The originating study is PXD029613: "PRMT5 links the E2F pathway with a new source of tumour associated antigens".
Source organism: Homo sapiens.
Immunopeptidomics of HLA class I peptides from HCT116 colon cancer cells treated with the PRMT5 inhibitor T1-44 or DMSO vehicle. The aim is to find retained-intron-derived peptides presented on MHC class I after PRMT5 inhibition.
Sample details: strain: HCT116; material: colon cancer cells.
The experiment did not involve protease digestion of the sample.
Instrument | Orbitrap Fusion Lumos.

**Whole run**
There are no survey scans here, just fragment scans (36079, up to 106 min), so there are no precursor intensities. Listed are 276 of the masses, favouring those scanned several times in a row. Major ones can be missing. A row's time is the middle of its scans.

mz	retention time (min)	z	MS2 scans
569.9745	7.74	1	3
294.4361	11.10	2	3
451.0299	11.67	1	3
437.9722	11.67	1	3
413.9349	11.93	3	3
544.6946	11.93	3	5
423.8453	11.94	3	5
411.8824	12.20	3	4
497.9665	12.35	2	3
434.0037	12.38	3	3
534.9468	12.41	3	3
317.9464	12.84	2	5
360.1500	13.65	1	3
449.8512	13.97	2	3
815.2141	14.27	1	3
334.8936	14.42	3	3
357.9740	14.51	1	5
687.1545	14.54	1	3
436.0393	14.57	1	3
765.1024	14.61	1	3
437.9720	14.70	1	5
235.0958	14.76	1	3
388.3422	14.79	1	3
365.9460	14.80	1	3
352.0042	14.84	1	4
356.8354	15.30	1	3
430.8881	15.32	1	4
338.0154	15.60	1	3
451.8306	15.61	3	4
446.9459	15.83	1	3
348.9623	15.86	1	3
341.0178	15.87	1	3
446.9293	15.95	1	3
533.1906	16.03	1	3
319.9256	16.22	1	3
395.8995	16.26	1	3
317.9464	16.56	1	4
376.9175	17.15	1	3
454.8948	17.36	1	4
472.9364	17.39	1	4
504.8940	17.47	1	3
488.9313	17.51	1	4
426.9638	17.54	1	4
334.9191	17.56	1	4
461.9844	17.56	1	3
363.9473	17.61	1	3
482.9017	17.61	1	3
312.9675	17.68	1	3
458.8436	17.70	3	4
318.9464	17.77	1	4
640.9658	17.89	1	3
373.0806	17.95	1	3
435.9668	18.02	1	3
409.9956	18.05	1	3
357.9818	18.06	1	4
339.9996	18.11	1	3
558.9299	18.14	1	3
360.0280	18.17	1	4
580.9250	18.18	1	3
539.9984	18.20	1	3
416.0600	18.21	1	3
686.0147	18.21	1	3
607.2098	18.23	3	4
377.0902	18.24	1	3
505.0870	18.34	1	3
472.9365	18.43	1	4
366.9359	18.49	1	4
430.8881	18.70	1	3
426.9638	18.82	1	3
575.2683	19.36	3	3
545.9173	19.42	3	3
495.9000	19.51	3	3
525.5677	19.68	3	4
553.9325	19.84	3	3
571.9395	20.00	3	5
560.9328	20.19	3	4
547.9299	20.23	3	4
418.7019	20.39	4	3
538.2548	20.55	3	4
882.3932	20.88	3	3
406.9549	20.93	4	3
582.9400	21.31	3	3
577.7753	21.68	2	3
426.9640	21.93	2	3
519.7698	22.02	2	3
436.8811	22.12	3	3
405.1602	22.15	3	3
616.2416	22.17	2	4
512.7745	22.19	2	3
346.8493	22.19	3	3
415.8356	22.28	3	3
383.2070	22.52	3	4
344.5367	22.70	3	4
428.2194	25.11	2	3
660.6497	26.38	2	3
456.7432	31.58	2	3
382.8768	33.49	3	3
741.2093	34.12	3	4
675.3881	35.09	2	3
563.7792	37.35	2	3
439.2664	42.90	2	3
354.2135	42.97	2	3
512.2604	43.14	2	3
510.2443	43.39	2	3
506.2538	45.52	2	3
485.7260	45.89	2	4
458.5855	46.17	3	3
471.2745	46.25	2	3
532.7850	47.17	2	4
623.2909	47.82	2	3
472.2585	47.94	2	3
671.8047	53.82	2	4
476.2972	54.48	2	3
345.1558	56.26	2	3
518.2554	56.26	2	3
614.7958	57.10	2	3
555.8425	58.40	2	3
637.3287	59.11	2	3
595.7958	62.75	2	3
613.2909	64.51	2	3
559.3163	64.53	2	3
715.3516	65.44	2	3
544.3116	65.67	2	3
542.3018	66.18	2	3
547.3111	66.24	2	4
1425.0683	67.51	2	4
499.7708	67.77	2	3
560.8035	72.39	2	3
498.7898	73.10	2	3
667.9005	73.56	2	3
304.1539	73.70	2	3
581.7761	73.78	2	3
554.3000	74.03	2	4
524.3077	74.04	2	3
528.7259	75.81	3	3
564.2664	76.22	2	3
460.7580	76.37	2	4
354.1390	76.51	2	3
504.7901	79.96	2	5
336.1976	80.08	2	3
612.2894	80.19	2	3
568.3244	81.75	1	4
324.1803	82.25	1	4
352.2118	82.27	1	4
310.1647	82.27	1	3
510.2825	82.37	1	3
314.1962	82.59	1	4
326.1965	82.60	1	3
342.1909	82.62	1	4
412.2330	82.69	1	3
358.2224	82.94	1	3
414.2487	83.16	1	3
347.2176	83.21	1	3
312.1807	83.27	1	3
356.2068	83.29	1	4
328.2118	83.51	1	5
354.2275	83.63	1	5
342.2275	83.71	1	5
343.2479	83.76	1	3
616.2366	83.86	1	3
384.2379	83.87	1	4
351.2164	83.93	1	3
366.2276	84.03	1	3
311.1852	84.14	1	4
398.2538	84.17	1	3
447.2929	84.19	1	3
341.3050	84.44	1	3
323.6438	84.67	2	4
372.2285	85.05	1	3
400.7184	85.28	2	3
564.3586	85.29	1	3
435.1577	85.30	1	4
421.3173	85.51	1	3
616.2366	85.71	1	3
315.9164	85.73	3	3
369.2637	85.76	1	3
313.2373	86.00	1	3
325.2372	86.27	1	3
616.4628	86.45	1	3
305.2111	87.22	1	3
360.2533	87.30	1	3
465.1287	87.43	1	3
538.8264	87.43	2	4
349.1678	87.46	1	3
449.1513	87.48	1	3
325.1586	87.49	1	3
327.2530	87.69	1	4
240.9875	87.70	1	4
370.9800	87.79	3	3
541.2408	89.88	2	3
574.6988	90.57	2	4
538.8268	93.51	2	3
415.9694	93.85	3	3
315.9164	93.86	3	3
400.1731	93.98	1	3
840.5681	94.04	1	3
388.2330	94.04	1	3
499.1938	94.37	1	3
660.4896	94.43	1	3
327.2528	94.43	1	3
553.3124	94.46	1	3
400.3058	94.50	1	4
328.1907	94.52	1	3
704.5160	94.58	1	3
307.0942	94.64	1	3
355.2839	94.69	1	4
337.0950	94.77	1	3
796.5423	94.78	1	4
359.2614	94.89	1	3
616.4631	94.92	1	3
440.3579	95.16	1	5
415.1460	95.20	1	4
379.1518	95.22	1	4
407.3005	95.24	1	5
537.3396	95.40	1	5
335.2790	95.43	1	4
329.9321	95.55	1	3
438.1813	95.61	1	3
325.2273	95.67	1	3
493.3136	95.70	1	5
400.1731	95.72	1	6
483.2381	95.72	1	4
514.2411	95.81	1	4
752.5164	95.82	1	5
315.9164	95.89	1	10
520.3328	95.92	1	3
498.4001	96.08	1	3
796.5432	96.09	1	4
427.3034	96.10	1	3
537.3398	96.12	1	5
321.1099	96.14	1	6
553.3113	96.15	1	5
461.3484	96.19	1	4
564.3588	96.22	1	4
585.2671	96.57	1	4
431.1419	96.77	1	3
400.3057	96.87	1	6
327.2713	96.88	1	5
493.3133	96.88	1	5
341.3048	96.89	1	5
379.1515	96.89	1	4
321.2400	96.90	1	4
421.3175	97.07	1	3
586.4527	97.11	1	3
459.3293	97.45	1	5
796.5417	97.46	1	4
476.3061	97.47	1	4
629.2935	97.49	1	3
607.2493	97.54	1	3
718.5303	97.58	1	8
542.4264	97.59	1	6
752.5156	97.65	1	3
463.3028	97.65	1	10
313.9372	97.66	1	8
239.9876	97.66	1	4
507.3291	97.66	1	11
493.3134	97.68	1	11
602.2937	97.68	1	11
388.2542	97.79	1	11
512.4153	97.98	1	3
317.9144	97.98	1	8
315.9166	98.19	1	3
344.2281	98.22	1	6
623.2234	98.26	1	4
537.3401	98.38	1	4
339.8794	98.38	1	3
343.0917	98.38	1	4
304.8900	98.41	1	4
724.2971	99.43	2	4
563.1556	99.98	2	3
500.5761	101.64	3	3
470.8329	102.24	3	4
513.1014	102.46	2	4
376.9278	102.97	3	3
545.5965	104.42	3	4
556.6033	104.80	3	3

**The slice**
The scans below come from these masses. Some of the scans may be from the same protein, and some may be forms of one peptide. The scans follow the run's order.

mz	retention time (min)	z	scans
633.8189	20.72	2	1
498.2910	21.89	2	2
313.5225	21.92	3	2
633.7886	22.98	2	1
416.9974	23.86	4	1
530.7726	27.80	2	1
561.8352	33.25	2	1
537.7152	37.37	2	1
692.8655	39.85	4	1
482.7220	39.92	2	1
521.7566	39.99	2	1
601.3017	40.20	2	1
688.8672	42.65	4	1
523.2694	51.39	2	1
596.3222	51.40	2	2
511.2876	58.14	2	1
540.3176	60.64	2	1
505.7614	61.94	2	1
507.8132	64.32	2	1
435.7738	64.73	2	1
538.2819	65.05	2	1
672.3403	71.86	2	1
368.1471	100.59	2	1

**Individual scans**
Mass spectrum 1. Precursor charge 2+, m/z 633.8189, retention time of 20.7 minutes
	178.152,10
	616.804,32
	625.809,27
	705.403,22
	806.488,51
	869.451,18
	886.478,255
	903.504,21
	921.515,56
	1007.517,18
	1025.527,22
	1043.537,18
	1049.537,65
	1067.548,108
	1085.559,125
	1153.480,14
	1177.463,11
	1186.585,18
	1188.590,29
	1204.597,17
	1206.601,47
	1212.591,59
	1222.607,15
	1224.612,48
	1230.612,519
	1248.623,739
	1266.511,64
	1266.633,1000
Top hit: ETDDRRRRY
Conf.: 90%
Next best: none
Source protein: Leukocyte receptor cluster member 1 (LENG1, Q96BZ8)
Matched peaks:
806.488,y5
903.504,y6-H2O
921.515,y6
1067.548,b8-H2O
1085.559,b8
1266.633,precursor

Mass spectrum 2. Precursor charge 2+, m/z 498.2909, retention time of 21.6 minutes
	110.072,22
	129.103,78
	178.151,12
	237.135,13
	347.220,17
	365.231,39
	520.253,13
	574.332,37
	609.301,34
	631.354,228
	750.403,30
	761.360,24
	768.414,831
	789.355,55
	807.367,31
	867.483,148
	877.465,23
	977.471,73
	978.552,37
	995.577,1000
Top hit: KVHGSLARAG
Conf.: 90%
Next best: none
Source protein: Ubiquitin-like FUBI-ribosomal protein eS30 fusion protein (FAU, P62861)
Matched peaks:
110.072,imm. H
237.135,int VH
347.220,b3-H2O
365.231,b3
574.332,y6
631.354,y7
750.403,y8-H2O
768.414,y8
867.483,y9
995.577,precursor

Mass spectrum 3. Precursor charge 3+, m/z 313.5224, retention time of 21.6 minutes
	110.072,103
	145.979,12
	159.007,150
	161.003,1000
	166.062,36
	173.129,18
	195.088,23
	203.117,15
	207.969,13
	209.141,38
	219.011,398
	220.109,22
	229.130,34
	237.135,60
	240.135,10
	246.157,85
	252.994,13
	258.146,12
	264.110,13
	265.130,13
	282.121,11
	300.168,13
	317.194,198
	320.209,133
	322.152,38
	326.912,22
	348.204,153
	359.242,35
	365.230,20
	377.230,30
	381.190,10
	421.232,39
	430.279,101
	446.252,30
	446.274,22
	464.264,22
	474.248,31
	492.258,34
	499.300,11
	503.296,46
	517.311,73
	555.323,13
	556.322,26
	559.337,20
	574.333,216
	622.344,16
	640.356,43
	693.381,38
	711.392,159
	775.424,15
Against scan 2, this peptide measures about 57.02 Da lighter. Recurring here: scan 2's b3. Shifted by that mass: scan 2's y6 to 517.311 (y5 here), y7 to 574.333 (y6 here), y8 to 711.392 (y7 here).
Top hit: KVHGSLARA
Conf.: 99%
Next best: none
Source protein: Ubiquitin-like FUBI-ribosomal protein eS30 fusion protein (FAU, P62861)
Matched peaks:
110.072,imm. H
203.117,b4-NH3²⁺
229.130,y2-NH3
240.135,int GSL-H2O
246.157,y2
258.146,int GSL
264.110,int HGS-H2O
282.121,int HGS
300.168,y3-NH3
317.194,y3
348.204,b3-NH3
365.230,b3
381.190,int VHGS
430.279,y4
492.258,b5-NH3
499.300,y5-H2O
517.311,y5
556.322,y6-H2O
574.333,y6
693.381,y7-H2O
711.392,y7

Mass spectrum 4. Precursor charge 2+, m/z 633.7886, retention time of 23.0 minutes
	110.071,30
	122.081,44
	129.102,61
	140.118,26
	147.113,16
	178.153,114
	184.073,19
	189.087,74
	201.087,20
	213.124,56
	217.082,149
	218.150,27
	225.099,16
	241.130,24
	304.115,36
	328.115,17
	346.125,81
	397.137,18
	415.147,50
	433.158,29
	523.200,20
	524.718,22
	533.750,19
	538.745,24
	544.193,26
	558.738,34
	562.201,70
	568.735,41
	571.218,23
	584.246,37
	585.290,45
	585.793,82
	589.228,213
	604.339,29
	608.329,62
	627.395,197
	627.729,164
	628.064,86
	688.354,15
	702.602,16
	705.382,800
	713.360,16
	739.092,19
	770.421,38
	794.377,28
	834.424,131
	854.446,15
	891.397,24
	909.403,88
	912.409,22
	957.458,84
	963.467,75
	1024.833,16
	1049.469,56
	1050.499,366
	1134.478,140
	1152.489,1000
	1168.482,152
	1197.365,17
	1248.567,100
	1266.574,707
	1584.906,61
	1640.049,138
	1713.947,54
Top hit: SESEEPPRHQA
Conf.: 99%
Next best: none
Source protein: Protein IWS1 homolog (IWS1, Q96ST2)
Matched peaks:
110.071,imm. H
189.087,a2
201.087,y2-NH3
217.082,b2
304.115,b3
328.115,int ESE-H2O
346.125,int ESE
415.147,b4-H2O
433.158,b4
544.193,b5-H2O
562.201,b5
608.329,y5
688.354,y6-NH3
705.382,y6
834.424,y7
912.409,b8
963.467,y8
1049.469,b9
1050.499,y9
1266.574,precursor

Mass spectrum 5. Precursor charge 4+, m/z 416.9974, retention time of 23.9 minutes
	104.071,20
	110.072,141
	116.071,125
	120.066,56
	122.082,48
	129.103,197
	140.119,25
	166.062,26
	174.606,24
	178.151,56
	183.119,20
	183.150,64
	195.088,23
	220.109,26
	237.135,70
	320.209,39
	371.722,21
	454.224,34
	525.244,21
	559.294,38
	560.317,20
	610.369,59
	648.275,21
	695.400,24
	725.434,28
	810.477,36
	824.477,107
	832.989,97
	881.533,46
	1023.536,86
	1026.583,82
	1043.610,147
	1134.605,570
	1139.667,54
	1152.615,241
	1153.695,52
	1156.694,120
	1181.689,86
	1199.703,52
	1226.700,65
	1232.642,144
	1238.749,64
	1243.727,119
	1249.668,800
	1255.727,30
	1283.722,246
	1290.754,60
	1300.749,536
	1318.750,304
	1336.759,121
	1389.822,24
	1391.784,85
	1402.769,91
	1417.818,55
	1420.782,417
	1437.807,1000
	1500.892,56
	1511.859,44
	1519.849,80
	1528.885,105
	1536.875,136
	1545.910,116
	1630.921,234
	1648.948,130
Against scan 2, this peptide measures about 669.39 Da heavier. Moved by the same mass: scan 2's y6 to 1243.727 (y12 here), y7 to 1300.749 (y13 here), y8 to 1437.807 (y14 here), y9 to 1536.875 (y15 here).
Top hit: KVHGSLARAGKVRGQT
Conf.: 98%
Next best: none
Source protein: Ubiquitin-like FUBI-ribosomal protein eS30 fusion protein (FAU, P62861)
Matched peaks:
110.072,imm. H
120.066,y1
174.606,b3-NH3²⁺
183.119,b3²⁺
195.088,int HG
237.135,int VH
560.317,y5
832.989,precursor²⁺
1026.583,y10-NH3
1043.610,y10
1139.667,y11-NH3
1156.694,y11
1226.700,y12-NH3
1243.727,y12
1283.722,y13-NH3
1300.749,y13
1420.782,y14-NH3
1437.807,y14
1519.849,y15-NH3
1528.885,b15-NH3
1536.875,y15
1545.910,b15

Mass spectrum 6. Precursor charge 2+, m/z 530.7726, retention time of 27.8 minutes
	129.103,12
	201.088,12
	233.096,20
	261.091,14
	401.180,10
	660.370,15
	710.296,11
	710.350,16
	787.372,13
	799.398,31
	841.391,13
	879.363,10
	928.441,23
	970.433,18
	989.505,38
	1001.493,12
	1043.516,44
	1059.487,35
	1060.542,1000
Top hit: REDTERIAA
Conf.: 90%
Next best: none
Source protein: ATP-dependent DNA helicase Q4 (RECQL4, O94761)
Matched peaks:
401.180,b3
660.370,y6
787.372,b6
1060.542,precursor
Likely co-fragmented peptide: MESDKHLEA, charge 2, m/z 530.24; its peaks: b2 261.091, y7 799.398, b7 841.391, y8 928.441, b8 970.433

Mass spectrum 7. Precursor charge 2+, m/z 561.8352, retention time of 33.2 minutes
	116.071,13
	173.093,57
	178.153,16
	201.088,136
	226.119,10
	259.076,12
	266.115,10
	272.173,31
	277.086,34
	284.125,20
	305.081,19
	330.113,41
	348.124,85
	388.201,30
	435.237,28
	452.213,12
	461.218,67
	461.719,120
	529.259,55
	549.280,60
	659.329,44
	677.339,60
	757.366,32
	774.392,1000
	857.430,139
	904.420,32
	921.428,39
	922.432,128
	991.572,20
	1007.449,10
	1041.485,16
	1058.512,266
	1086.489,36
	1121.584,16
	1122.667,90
Top hit: HLQDKIQKL
Conf.: 40%
Next best: none
Source protein: SAP30-binding protein (SAP30BP, Q9UHR5), if the peptide is right
Matched peaks:
991.572,b8
1122.667,precursor
Likely co-fragmented peptide: AEM[Oxidation]PQNYRP, charge 2, m/z 561.26; its peaks: y1 116.071, b2 201.088, y2 272.173, b3 348.124, y3 435.237, y4 549.280, y5 677.339, y6 774.392, y7 921.428

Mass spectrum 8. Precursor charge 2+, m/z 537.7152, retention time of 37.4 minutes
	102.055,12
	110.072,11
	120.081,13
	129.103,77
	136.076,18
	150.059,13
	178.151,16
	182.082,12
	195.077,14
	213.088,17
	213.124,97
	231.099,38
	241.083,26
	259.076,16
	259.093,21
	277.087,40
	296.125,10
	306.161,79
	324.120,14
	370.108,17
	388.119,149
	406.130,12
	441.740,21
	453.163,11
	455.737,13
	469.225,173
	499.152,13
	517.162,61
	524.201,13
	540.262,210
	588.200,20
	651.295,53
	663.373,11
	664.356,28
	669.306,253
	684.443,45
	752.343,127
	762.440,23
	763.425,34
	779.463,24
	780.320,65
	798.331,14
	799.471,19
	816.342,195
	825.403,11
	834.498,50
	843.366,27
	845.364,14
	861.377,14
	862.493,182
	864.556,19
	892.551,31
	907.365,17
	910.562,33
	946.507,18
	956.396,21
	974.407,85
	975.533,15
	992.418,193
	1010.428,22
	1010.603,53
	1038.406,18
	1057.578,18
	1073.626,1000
Top hit: EEM[Oxidation]EAYRM
Conf.: 99%
Next best: none
Source protein: Pre-mRNA-splicing factor SLU7 (SLU7, O95391)
Matched peaks:
102.055,a1
136.076,imm. Y
150.059,y1
231.099,a2
241.083,b2-H2O
259.093,b2
306.161,y2
388.119,b3-H2O
406.130,b3
469.225,y3
517.162,b4-H2O
540.262,y4
588.200,b5-H2O
651.295,y5-H2O
669.306,y5
752.343,y6-CH4SO
798.331,y6-H2O
816.342,y6
861.377,b7-CH4SO
907.365,b7-H2O

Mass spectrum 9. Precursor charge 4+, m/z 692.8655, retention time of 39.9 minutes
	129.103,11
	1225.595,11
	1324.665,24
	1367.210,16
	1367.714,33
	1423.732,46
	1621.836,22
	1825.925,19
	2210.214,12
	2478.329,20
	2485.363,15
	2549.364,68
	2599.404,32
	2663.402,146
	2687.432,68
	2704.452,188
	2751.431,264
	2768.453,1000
Top hit: M[Oxidation]QYNRRFVNVVPTFGKKKGPNANS
Conf.: 90%
Next best: none
Source protein: Ubiquitin-like FUBI-ribosomal protein eS30 fusion protein (FAU, P62861)
Matched peaks:
1225.595,b9
1324.665,b10
1423.732,b11
1621.836,b13
1825.925,b15
2210.214,b18
2478.329,b21
2485.363,b22-CH4SO
2549.364,b22
2599.404,b23-CH4SO
2663.402,b23
2768.453,precursor

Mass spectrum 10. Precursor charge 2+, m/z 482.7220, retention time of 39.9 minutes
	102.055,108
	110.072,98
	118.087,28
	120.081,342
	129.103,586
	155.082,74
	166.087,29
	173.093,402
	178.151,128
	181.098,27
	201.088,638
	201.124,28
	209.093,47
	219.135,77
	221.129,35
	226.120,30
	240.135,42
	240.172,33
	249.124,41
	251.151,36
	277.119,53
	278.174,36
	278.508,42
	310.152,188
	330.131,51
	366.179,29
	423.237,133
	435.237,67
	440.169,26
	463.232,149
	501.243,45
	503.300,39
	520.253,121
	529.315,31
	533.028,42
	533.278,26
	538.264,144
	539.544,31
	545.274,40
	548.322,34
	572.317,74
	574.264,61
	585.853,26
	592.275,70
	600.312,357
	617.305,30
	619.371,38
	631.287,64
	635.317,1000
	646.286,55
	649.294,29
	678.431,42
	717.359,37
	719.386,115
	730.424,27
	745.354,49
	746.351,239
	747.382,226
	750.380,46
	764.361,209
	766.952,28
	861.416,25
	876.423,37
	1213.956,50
Top hit: AEEPDLHGP
Conf.: 99%
Next best: none
Source protein: ATP-dependent DNA helicase Q4 (RECQL4, O94761)
Matched peaks:
102.055,imm. E
110.072,imm. H
155.082,y2-H2O
173.093,y2
201.088,b2
251.151,int LH
310.152,y3
330.131,b3
366.179,int DLH
423.237,y4
463.232,int PDLH
520.253,y5-H2O
538.264,y5
617.305,y6-H2O
635.317,y6
746.351,y7-H2O
764.361,y7

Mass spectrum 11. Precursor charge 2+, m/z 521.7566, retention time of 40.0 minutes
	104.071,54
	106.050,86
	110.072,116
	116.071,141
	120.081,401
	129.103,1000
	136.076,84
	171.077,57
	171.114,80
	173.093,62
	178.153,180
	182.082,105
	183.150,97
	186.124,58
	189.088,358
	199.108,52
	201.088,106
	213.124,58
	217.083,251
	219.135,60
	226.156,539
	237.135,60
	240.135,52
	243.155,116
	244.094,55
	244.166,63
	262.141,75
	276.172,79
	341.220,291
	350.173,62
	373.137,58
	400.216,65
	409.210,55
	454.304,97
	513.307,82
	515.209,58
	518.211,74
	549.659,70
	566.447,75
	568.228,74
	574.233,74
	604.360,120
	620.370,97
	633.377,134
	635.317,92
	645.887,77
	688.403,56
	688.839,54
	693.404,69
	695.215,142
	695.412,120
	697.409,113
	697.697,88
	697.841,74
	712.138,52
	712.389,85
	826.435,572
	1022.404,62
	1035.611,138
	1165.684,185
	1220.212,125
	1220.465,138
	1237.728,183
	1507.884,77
Top hit: SENEELPKP
Conf.: 99%
Next best: none
Source protein: Protein IWS1 homolog (IWS1, Q96ST2)
Matched peaks:
116.071,y1
189.088,a2
217.083,b2
226.156,y2-H2O
244.166,y2
341.220,y3
373.137,int ENE
454.304,y4
712.389,y6
826.435,y7

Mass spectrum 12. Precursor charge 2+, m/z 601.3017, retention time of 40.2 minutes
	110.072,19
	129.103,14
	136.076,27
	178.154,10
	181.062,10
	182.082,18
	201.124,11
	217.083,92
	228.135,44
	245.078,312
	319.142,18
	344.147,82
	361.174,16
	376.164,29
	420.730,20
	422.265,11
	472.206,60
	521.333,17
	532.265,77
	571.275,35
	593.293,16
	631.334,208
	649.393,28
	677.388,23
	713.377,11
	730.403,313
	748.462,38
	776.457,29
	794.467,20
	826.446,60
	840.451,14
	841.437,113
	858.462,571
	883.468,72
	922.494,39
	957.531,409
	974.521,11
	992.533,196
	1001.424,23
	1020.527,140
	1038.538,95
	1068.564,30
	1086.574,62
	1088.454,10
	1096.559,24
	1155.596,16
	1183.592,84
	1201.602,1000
Top hit: DEVQVVRGHY
Conf.: 99%
Next best: none
Source protein: Ribosomal protein uL24-like (RPL26L1, Q9UNX3) (or a close relative)
Matched peaks:
110.072,imm. H
136.076,imm. Y
182.082,y1
217.083,a2
228.135,int VQ
245.078,b2
319.142,y2
344.147,b3
376.164,y3
472.206,b4
532.265,y4
571.275,b5
631.334,y5
713.377,y6-NH3
730.403,y6
826.446,b7
841.437,y7-NH3
858.462,y7
883.468,b8
957.531,y8
992.533,a9
1020.527,b9
1068.564,y9-H2O
1086.574,y9
1201.602,precursor

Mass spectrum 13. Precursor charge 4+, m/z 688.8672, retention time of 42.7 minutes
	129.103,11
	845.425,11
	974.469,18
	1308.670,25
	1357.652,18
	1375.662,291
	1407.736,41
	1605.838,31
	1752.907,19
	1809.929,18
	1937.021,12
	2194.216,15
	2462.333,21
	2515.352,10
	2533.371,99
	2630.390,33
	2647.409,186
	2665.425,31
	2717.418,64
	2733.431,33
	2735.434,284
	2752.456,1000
Against scan 9, this peptide measures about 15.99 Da lighter. Shifted by that mass: that scan's b10 to 1308.670, b11 to 1407.736, b13 to 1605.838, b15 to 1809.929, b18 to 2194.216.
Top hit: MQYNRRFVNVVPTFGKKKGPNANS
Conf.: 90%
Next best: none
Source protein: Ubiquitin-like FUBI-ribosomal protein eS30 fusion protein (FAU, P62861)
Matched peaks:
1308.670,b10
1407.736,b11
1605.838,b13
1752.907,b14
1809.929,b15
2194.216,b18
2462.333,b21
2515.352,b22-H2O
2533.371,b22
2630.390,b23-NH3
2647.409,b23
2752.456,precursor

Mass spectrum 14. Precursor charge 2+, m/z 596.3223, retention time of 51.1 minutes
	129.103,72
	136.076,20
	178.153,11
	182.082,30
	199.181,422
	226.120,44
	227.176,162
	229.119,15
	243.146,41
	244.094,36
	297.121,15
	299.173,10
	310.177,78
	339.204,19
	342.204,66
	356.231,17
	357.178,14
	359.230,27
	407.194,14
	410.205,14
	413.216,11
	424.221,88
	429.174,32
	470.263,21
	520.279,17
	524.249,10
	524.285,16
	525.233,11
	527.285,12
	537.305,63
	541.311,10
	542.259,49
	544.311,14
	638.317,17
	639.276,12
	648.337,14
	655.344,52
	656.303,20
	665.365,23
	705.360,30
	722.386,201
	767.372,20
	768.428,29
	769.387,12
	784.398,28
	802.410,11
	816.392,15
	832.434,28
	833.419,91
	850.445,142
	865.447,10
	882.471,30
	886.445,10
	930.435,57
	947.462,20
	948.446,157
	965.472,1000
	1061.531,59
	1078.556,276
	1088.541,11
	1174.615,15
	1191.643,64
Top hit: LLDQGQLNKY
Conf.: 99%
Next best: none
Source protein: Clathrin heavy chain 1 (CLTC, Q00610)
Matched peaks:
136.076,imm. Y
182.082,y1
199.181,a2
227.176,b2
229.119,int LD
243.146,int NK
244.094,int DQ
299.173,int GQL
310.177,y2
342.204,b3
356.231,int LNK
357.178,int LDQ
407.194,y3-NH3
413.216,int GQLN
424.221,y3
429.174,int DQGQ
470.263,b4
520.279,y4-NH3
527.285,b5
537.305,y4
638.317,b6-NH3
648.337,y5-NH3
655.344,b6
665.365,y5
705.360,y6-NH3
722.386,y6
768.428,b7
833.419,y7-NH3
850.445,y7
865.447,b8-NH3
882.471,b8
947.462,y8-H2O
948.446,y8-NH3
965.472,y8
1061.531,y9-NH3
1078.556,y9
1191.643,precursor

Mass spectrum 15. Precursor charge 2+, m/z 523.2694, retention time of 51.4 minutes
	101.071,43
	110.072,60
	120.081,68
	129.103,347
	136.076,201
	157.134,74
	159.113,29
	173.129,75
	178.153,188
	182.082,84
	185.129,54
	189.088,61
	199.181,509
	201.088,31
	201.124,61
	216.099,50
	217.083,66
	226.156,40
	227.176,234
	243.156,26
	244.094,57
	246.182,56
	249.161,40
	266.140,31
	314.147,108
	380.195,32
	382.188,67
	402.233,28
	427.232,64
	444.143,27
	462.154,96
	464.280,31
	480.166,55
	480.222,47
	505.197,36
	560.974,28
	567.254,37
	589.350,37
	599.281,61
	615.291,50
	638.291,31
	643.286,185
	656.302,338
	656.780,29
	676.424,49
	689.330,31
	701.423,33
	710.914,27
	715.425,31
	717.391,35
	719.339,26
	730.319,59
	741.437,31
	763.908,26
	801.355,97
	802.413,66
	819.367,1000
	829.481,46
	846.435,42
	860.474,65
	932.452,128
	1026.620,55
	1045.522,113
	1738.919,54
Top hit: LLYGGDLHSA
Conf.: 98%
Next best: none
Source protein: ATP-dependent RNA helicase DHX29 (DHX29, Q7Z478)
Matched peaks:
110.072,imm. H
136.076,imm. Y
199.181,a2
227.176,b2
314.147,y3
427.232,y4
599.281,y6
638.291,y7-H2O
656.302,y7
801.355,y8-H2O
819.367,y8
932.452,y9

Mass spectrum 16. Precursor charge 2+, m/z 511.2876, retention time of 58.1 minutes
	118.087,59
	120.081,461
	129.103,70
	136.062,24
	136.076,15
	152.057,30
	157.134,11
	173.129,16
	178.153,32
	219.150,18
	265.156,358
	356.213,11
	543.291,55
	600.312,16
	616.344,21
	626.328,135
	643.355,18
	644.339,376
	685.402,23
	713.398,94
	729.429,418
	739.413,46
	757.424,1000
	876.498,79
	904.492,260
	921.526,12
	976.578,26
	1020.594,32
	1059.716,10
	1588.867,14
Top hit: RISGETIFV
Conf.: 70%
Next best: RISADTIFV (30%)
Different peptides fit this precursor.
Source protein: Clathrin heavy chain 1 (CLTC, Q00610), if the peptide is right
Matched peaks for the first candidate:
118.087,y1
120.081,imm. F
265.156,y2
543.291,b5
616.344,a6
626.328,b6-H2O
644.339,b6
729.429,a7
739.413,b7-H2O
757.424,b7
876.498,a8
904.492,b8

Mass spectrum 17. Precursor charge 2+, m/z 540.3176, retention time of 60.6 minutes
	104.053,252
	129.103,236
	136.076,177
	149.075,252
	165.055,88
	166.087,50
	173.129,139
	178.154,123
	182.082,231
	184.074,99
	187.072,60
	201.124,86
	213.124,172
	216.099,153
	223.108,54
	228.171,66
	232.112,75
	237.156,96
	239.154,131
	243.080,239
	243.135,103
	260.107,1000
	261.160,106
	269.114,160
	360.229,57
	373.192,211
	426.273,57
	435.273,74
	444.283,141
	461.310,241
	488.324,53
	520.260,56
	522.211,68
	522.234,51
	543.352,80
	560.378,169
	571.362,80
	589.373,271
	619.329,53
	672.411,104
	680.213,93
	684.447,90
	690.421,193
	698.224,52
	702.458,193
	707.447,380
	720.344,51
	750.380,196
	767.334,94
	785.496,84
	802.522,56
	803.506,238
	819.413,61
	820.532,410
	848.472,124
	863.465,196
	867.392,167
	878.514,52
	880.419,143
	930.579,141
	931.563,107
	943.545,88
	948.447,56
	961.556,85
Top hit: MQIFVKTLT-[Amidated]
Conf.: 99%
Next best: none
Source protein: Ubiquitin-ribosomal protein eL40 fusion protein (UBA52, P62987) (or a close relative)
Matched peaks:
104.053,imm. M
228.171,int VK
232.112,a2
243.080,b2-NH3
260.107,b2
261.160,int IF
360.229,int IFV
373.192,b3
444.283,y4-NH3
461.310,y4
488.324,int IFVK
520.260,b4
543.352,y5-NH3
560.378,y5
619.329,b5
690.421,y6-NH3
707.447,y6
802.522,y7-H2O
803.506,y7-NH3
820.532,y7
848.472,b7
930.579,y8-H2O
931.563,y8-NH3
943.545,b8-H2O
961.556,b8

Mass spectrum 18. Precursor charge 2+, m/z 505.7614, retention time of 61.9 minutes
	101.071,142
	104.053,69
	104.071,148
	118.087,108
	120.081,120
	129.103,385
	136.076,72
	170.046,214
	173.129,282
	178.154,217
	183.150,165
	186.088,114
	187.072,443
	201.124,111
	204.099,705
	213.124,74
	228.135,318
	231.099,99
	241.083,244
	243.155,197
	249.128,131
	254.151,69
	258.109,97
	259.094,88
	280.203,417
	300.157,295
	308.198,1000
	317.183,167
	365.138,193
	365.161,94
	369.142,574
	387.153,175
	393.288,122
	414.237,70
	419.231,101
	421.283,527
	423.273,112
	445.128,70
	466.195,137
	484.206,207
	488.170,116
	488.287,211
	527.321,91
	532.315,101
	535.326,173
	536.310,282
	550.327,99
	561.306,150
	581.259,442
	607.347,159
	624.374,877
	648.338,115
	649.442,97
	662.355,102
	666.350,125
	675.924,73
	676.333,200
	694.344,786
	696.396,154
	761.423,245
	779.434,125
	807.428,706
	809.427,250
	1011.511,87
Top hit: EEQPPILNA
Conf.: 99%
Next best: none
Source protein: Activity-dependent neuroprotector homeobox protein 2 (ADNP2, Q6IQ32)
Matched peaks:
101.071,imm. Q
186.088,y2-H2O
187.072,y2-NH3
204.099,y2
228.135,int LN
231.099,a2
241.083,b2-H2O
258.109,int EQ
259.094,b2
300.157,y3-NH3
308.198,int PPI
317.183,y3
369.142,b3-H2O
387.153,b3
421.283,int PPIL
466.195,b4-H2O
484.206,b4
527.321,y5
535.326,int PPILN
581.259,b5
607.347,y6-NH3
624.374,y6
666.350,a6
676.333,b6-H2O
694.344,b6
779.434,a7
807.428,b7

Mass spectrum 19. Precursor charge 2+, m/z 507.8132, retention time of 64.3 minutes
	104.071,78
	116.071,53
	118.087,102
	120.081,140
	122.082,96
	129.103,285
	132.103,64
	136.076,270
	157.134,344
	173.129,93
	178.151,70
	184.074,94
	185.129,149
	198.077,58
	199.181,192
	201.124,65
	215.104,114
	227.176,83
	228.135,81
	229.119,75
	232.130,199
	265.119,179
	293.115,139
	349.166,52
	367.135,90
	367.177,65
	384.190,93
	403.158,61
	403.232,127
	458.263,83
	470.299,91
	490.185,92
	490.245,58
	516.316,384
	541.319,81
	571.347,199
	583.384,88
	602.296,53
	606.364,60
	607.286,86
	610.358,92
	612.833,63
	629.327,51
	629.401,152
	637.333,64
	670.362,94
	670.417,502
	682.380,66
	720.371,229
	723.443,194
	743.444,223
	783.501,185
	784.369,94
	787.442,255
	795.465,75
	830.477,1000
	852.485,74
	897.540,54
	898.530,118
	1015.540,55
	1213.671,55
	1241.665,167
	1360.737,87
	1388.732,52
Top hit: SLKEIVINV
Conf.: 99%
Next best: none
Source protein: Stomatin-like protein 2, mitochondrial (STOML2, Q9UJZ1)
Matched peaks:
118.087,y1
173.129,a2
201.124,b2
215.104,y2-NH3
232.130,y2
458.263,b4
571.347,b5
670.417,b6
783.501,b7
897.540,b8

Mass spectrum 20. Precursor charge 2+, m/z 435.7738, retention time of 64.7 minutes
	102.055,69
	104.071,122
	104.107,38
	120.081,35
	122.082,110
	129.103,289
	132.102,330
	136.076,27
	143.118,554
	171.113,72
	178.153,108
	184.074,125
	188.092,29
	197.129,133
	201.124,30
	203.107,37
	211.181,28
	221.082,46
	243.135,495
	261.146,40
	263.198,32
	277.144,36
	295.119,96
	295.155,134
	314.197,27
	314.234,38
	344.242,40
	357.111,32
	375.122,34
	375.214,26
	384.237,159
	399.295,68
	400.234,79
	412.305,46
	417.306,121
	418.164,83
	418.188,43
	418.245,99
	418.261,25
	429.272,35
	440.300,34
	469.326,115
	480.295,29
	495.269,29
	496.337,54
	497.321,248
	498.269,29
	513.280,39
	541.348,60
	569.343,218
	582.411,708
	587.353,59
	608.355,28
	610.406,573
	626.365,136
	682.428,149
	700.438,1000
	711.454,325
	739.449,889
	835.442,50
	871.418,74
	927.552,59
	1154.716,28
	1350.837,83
Top hit: GLLRGIEI
Conf.: 60%
Next best: GLGRLIEL (35%)
Different peptides fit this precursor.
Source protein: Inter-alpha-trypsin inhibitor heavy chain H1 (ITIH1, P19827), if the peptide is right
Matched peaks for the first candidate:
102.055,imm. E
132.102,y1
143.118,a2
171.113,b2
243.135,y2-H2O
261.146,y2
412.305,a4
440.300,b4
469.326,a5
480.295,b5-NH3
497.321,b5
569.343,y5-H2O
582.411,a6
587.353,y5
610.406,b6
682.428,y6-H2O
700.438,y6
711.454,a7
739.449,b7

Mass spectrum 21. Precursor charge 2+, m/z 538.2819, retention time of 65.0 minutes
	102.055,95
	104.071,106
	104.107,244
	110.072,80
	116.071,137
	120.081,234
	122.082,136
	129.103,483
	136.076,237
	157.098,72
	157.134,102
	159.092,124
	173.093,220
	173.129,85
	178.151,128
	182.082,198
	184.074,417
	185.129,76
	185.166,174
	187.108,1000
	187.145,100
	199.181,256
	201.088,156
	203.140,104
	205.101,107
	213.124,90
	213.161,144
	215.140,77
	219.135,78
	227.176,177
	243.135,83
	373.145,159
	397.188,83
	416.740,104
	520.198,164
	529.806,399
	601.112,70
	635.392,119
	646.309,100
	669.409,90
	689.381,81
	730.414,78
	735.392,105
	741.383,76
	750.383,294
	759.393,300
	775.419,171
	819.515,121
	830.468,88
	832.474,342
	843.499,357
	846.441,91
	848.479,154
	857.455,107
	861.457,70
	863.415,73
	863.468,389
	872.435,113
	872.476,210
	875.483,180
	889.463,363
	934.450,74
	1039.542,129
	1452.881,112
Top hit: AEWKFLNPA
Conf.: 50%
Next best: none
Source protein: Zinc finger protein 808 (ZNF808, Q8N4W9) (or a close relative), if the peptide is right
Matched peaks:
102.055,imm. E
120.081,imm. F
159.092,imm. W
173.093,a2
187.108,y2
201.088,b2
775.419,b6
872.435,b7-NH3
875.483,y7
889.463,b7

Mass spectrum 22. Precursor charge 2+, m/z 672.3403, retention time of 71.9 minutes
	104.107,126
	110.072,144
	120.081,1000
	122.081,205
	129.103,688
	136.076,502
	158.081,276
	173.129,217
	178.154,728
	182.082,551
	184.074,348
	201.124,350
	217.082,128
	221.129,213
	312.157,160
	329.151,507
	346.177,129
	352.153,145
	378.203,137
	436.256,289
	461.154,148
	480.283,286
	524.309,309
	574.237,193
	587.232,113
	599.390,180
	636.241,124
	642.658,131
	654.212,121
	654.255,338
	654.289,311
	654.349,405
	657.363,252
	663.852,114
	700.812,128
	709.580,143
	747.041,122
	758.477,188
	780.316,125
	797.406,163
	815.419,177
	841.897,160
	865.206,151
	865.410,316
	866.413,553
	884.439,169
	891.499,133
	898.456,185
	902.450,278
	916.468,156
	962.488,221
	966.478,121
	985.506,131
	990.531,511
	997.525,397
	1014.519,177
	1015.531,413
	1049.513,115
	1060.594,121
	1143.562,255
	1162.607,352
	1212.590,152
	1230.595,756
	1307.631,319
Top hit: ISEEDIKTVFY
Conf.: 99%
Next best: none
Source protein: Peroxisomal ATPase PEX1 (PEX1, O43933)
Matched peaks:
120.081,imm. F
136.076,imm. Y
173.129,a2
182.082,y1
201.124,b2
217.082,int SE
312.157,b3-H2O
329.151,y2
461.154,int SEED
574.237,b5
657.363,y5
797.406,b7-H2O
815.419,b7
898.456,b8-H2O
916.468,b8
997.525,b9-H2O
1014.519,y8
1015.531,b9
1143.562,y9
1162.607,b10
1212.590,y10-H2O
1230.595,y10

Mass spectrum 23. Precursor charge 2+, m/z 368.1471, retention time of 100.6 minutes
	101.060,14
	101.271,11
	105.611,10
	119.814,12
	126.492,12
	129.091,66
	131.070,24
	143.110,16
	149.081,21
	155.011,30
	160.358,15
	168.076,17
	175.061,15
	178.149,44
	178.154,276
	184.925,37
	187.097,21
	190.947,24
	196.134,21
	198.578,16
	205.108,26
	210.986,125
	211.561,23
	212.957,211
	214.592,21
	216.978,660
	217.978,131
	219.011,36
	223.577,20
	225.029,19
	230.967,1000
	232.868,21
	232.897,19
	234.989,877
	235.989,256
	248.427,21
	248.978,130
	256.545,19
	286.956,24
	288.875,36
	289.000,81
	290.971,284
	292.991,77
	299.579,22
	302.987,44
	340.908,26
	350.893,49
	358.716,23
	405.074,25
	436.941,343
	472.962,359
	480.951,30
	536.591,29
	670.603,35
Top hit: none found

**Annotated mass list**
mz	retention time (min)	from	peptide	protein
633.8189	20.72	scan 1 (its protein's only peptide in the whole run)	ETDDRRRRY	LENG1 (rests on one peptide)
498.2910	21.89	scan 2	KVHGSLARAG	FAU
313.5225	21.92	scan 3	KVHGSLARA	FAU
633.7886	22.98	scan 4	SESEEPPRHQA	IWS1
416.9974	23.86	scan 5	KVHGSLARAGKVRGQT	FAU
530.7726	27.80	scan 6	REDTERIAA	RECQL4
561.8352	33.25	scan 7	HLQDKIQKL (only a guess)	SAP30BP, if the peptide is right
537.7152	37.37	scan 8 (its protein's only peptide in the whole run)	EEM[Oxidation]EAYRM	SLU7 (rests on one peptide)
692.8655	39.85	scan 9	M[Oxidation]QYNRRFVNVVPTFGKKKGPNANS	FAU
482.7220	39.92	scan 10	AEEPDLHGP	RECQL4
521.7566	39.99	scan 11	SENEELPKP	IWS1
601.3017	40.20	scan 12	DEVQVVRGHY	RPL26L1 (or a close relative)
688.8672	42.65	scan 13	MQYNRRFVNVVPTFGKKKGPNANS	FAU
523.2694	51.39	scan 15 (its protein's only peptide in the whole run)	LLYGGDLHSA	DHX29 (rests on one peptide)
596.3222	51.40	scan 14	LLDQGQLNKY	CLTC
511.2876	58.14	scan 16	RISGETIFV (uncertain)	CLTC, if the peptide is right
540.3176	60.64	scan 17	MQIFVKTLT-[Amidated]	UBA52 (or a close relative)
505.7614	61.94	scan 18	EEQPPILNA	ADNP2
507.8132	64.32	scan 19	SLKEIVINV	STOML2
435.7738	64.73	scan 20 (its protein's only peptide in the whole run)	GLLRGIEI (uncertain)	ITIH1, if the peptide is right (rests on one peptide)
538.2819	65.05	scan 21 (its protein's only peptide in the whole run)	AEWKFLNPA (uncertain)	ZNF808 (or a close relative), if the peptide is right (rests on one peptide)
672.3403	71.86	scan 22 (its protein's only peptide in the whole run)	ISEEDIKTVFY	PEX1 (rests on one peptide)
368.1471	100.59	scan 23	unknown	-

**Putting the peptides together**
- Scans 2, 3, 5, 9 and 13: 4 peptides of Ubiquitin-like FUBI-ribosomal protein eS30 fusion protein (FAU, P62861). These scans cover residues 75-90 and 110-133 of its 133 residues.
- Scans 4 and 11: 2 peptides of Protein IWS1 homolog (IWS1, Q96ST2). These scans cover residues 185-195 and 237-245 of its 819 residues.
- Scans 6 and 10: 2 peptides of ATP-dependent DNA helicase Q4 (RECQL4, O94761). These scans cover residues 659-667 and 710-718 of its 1208 residues.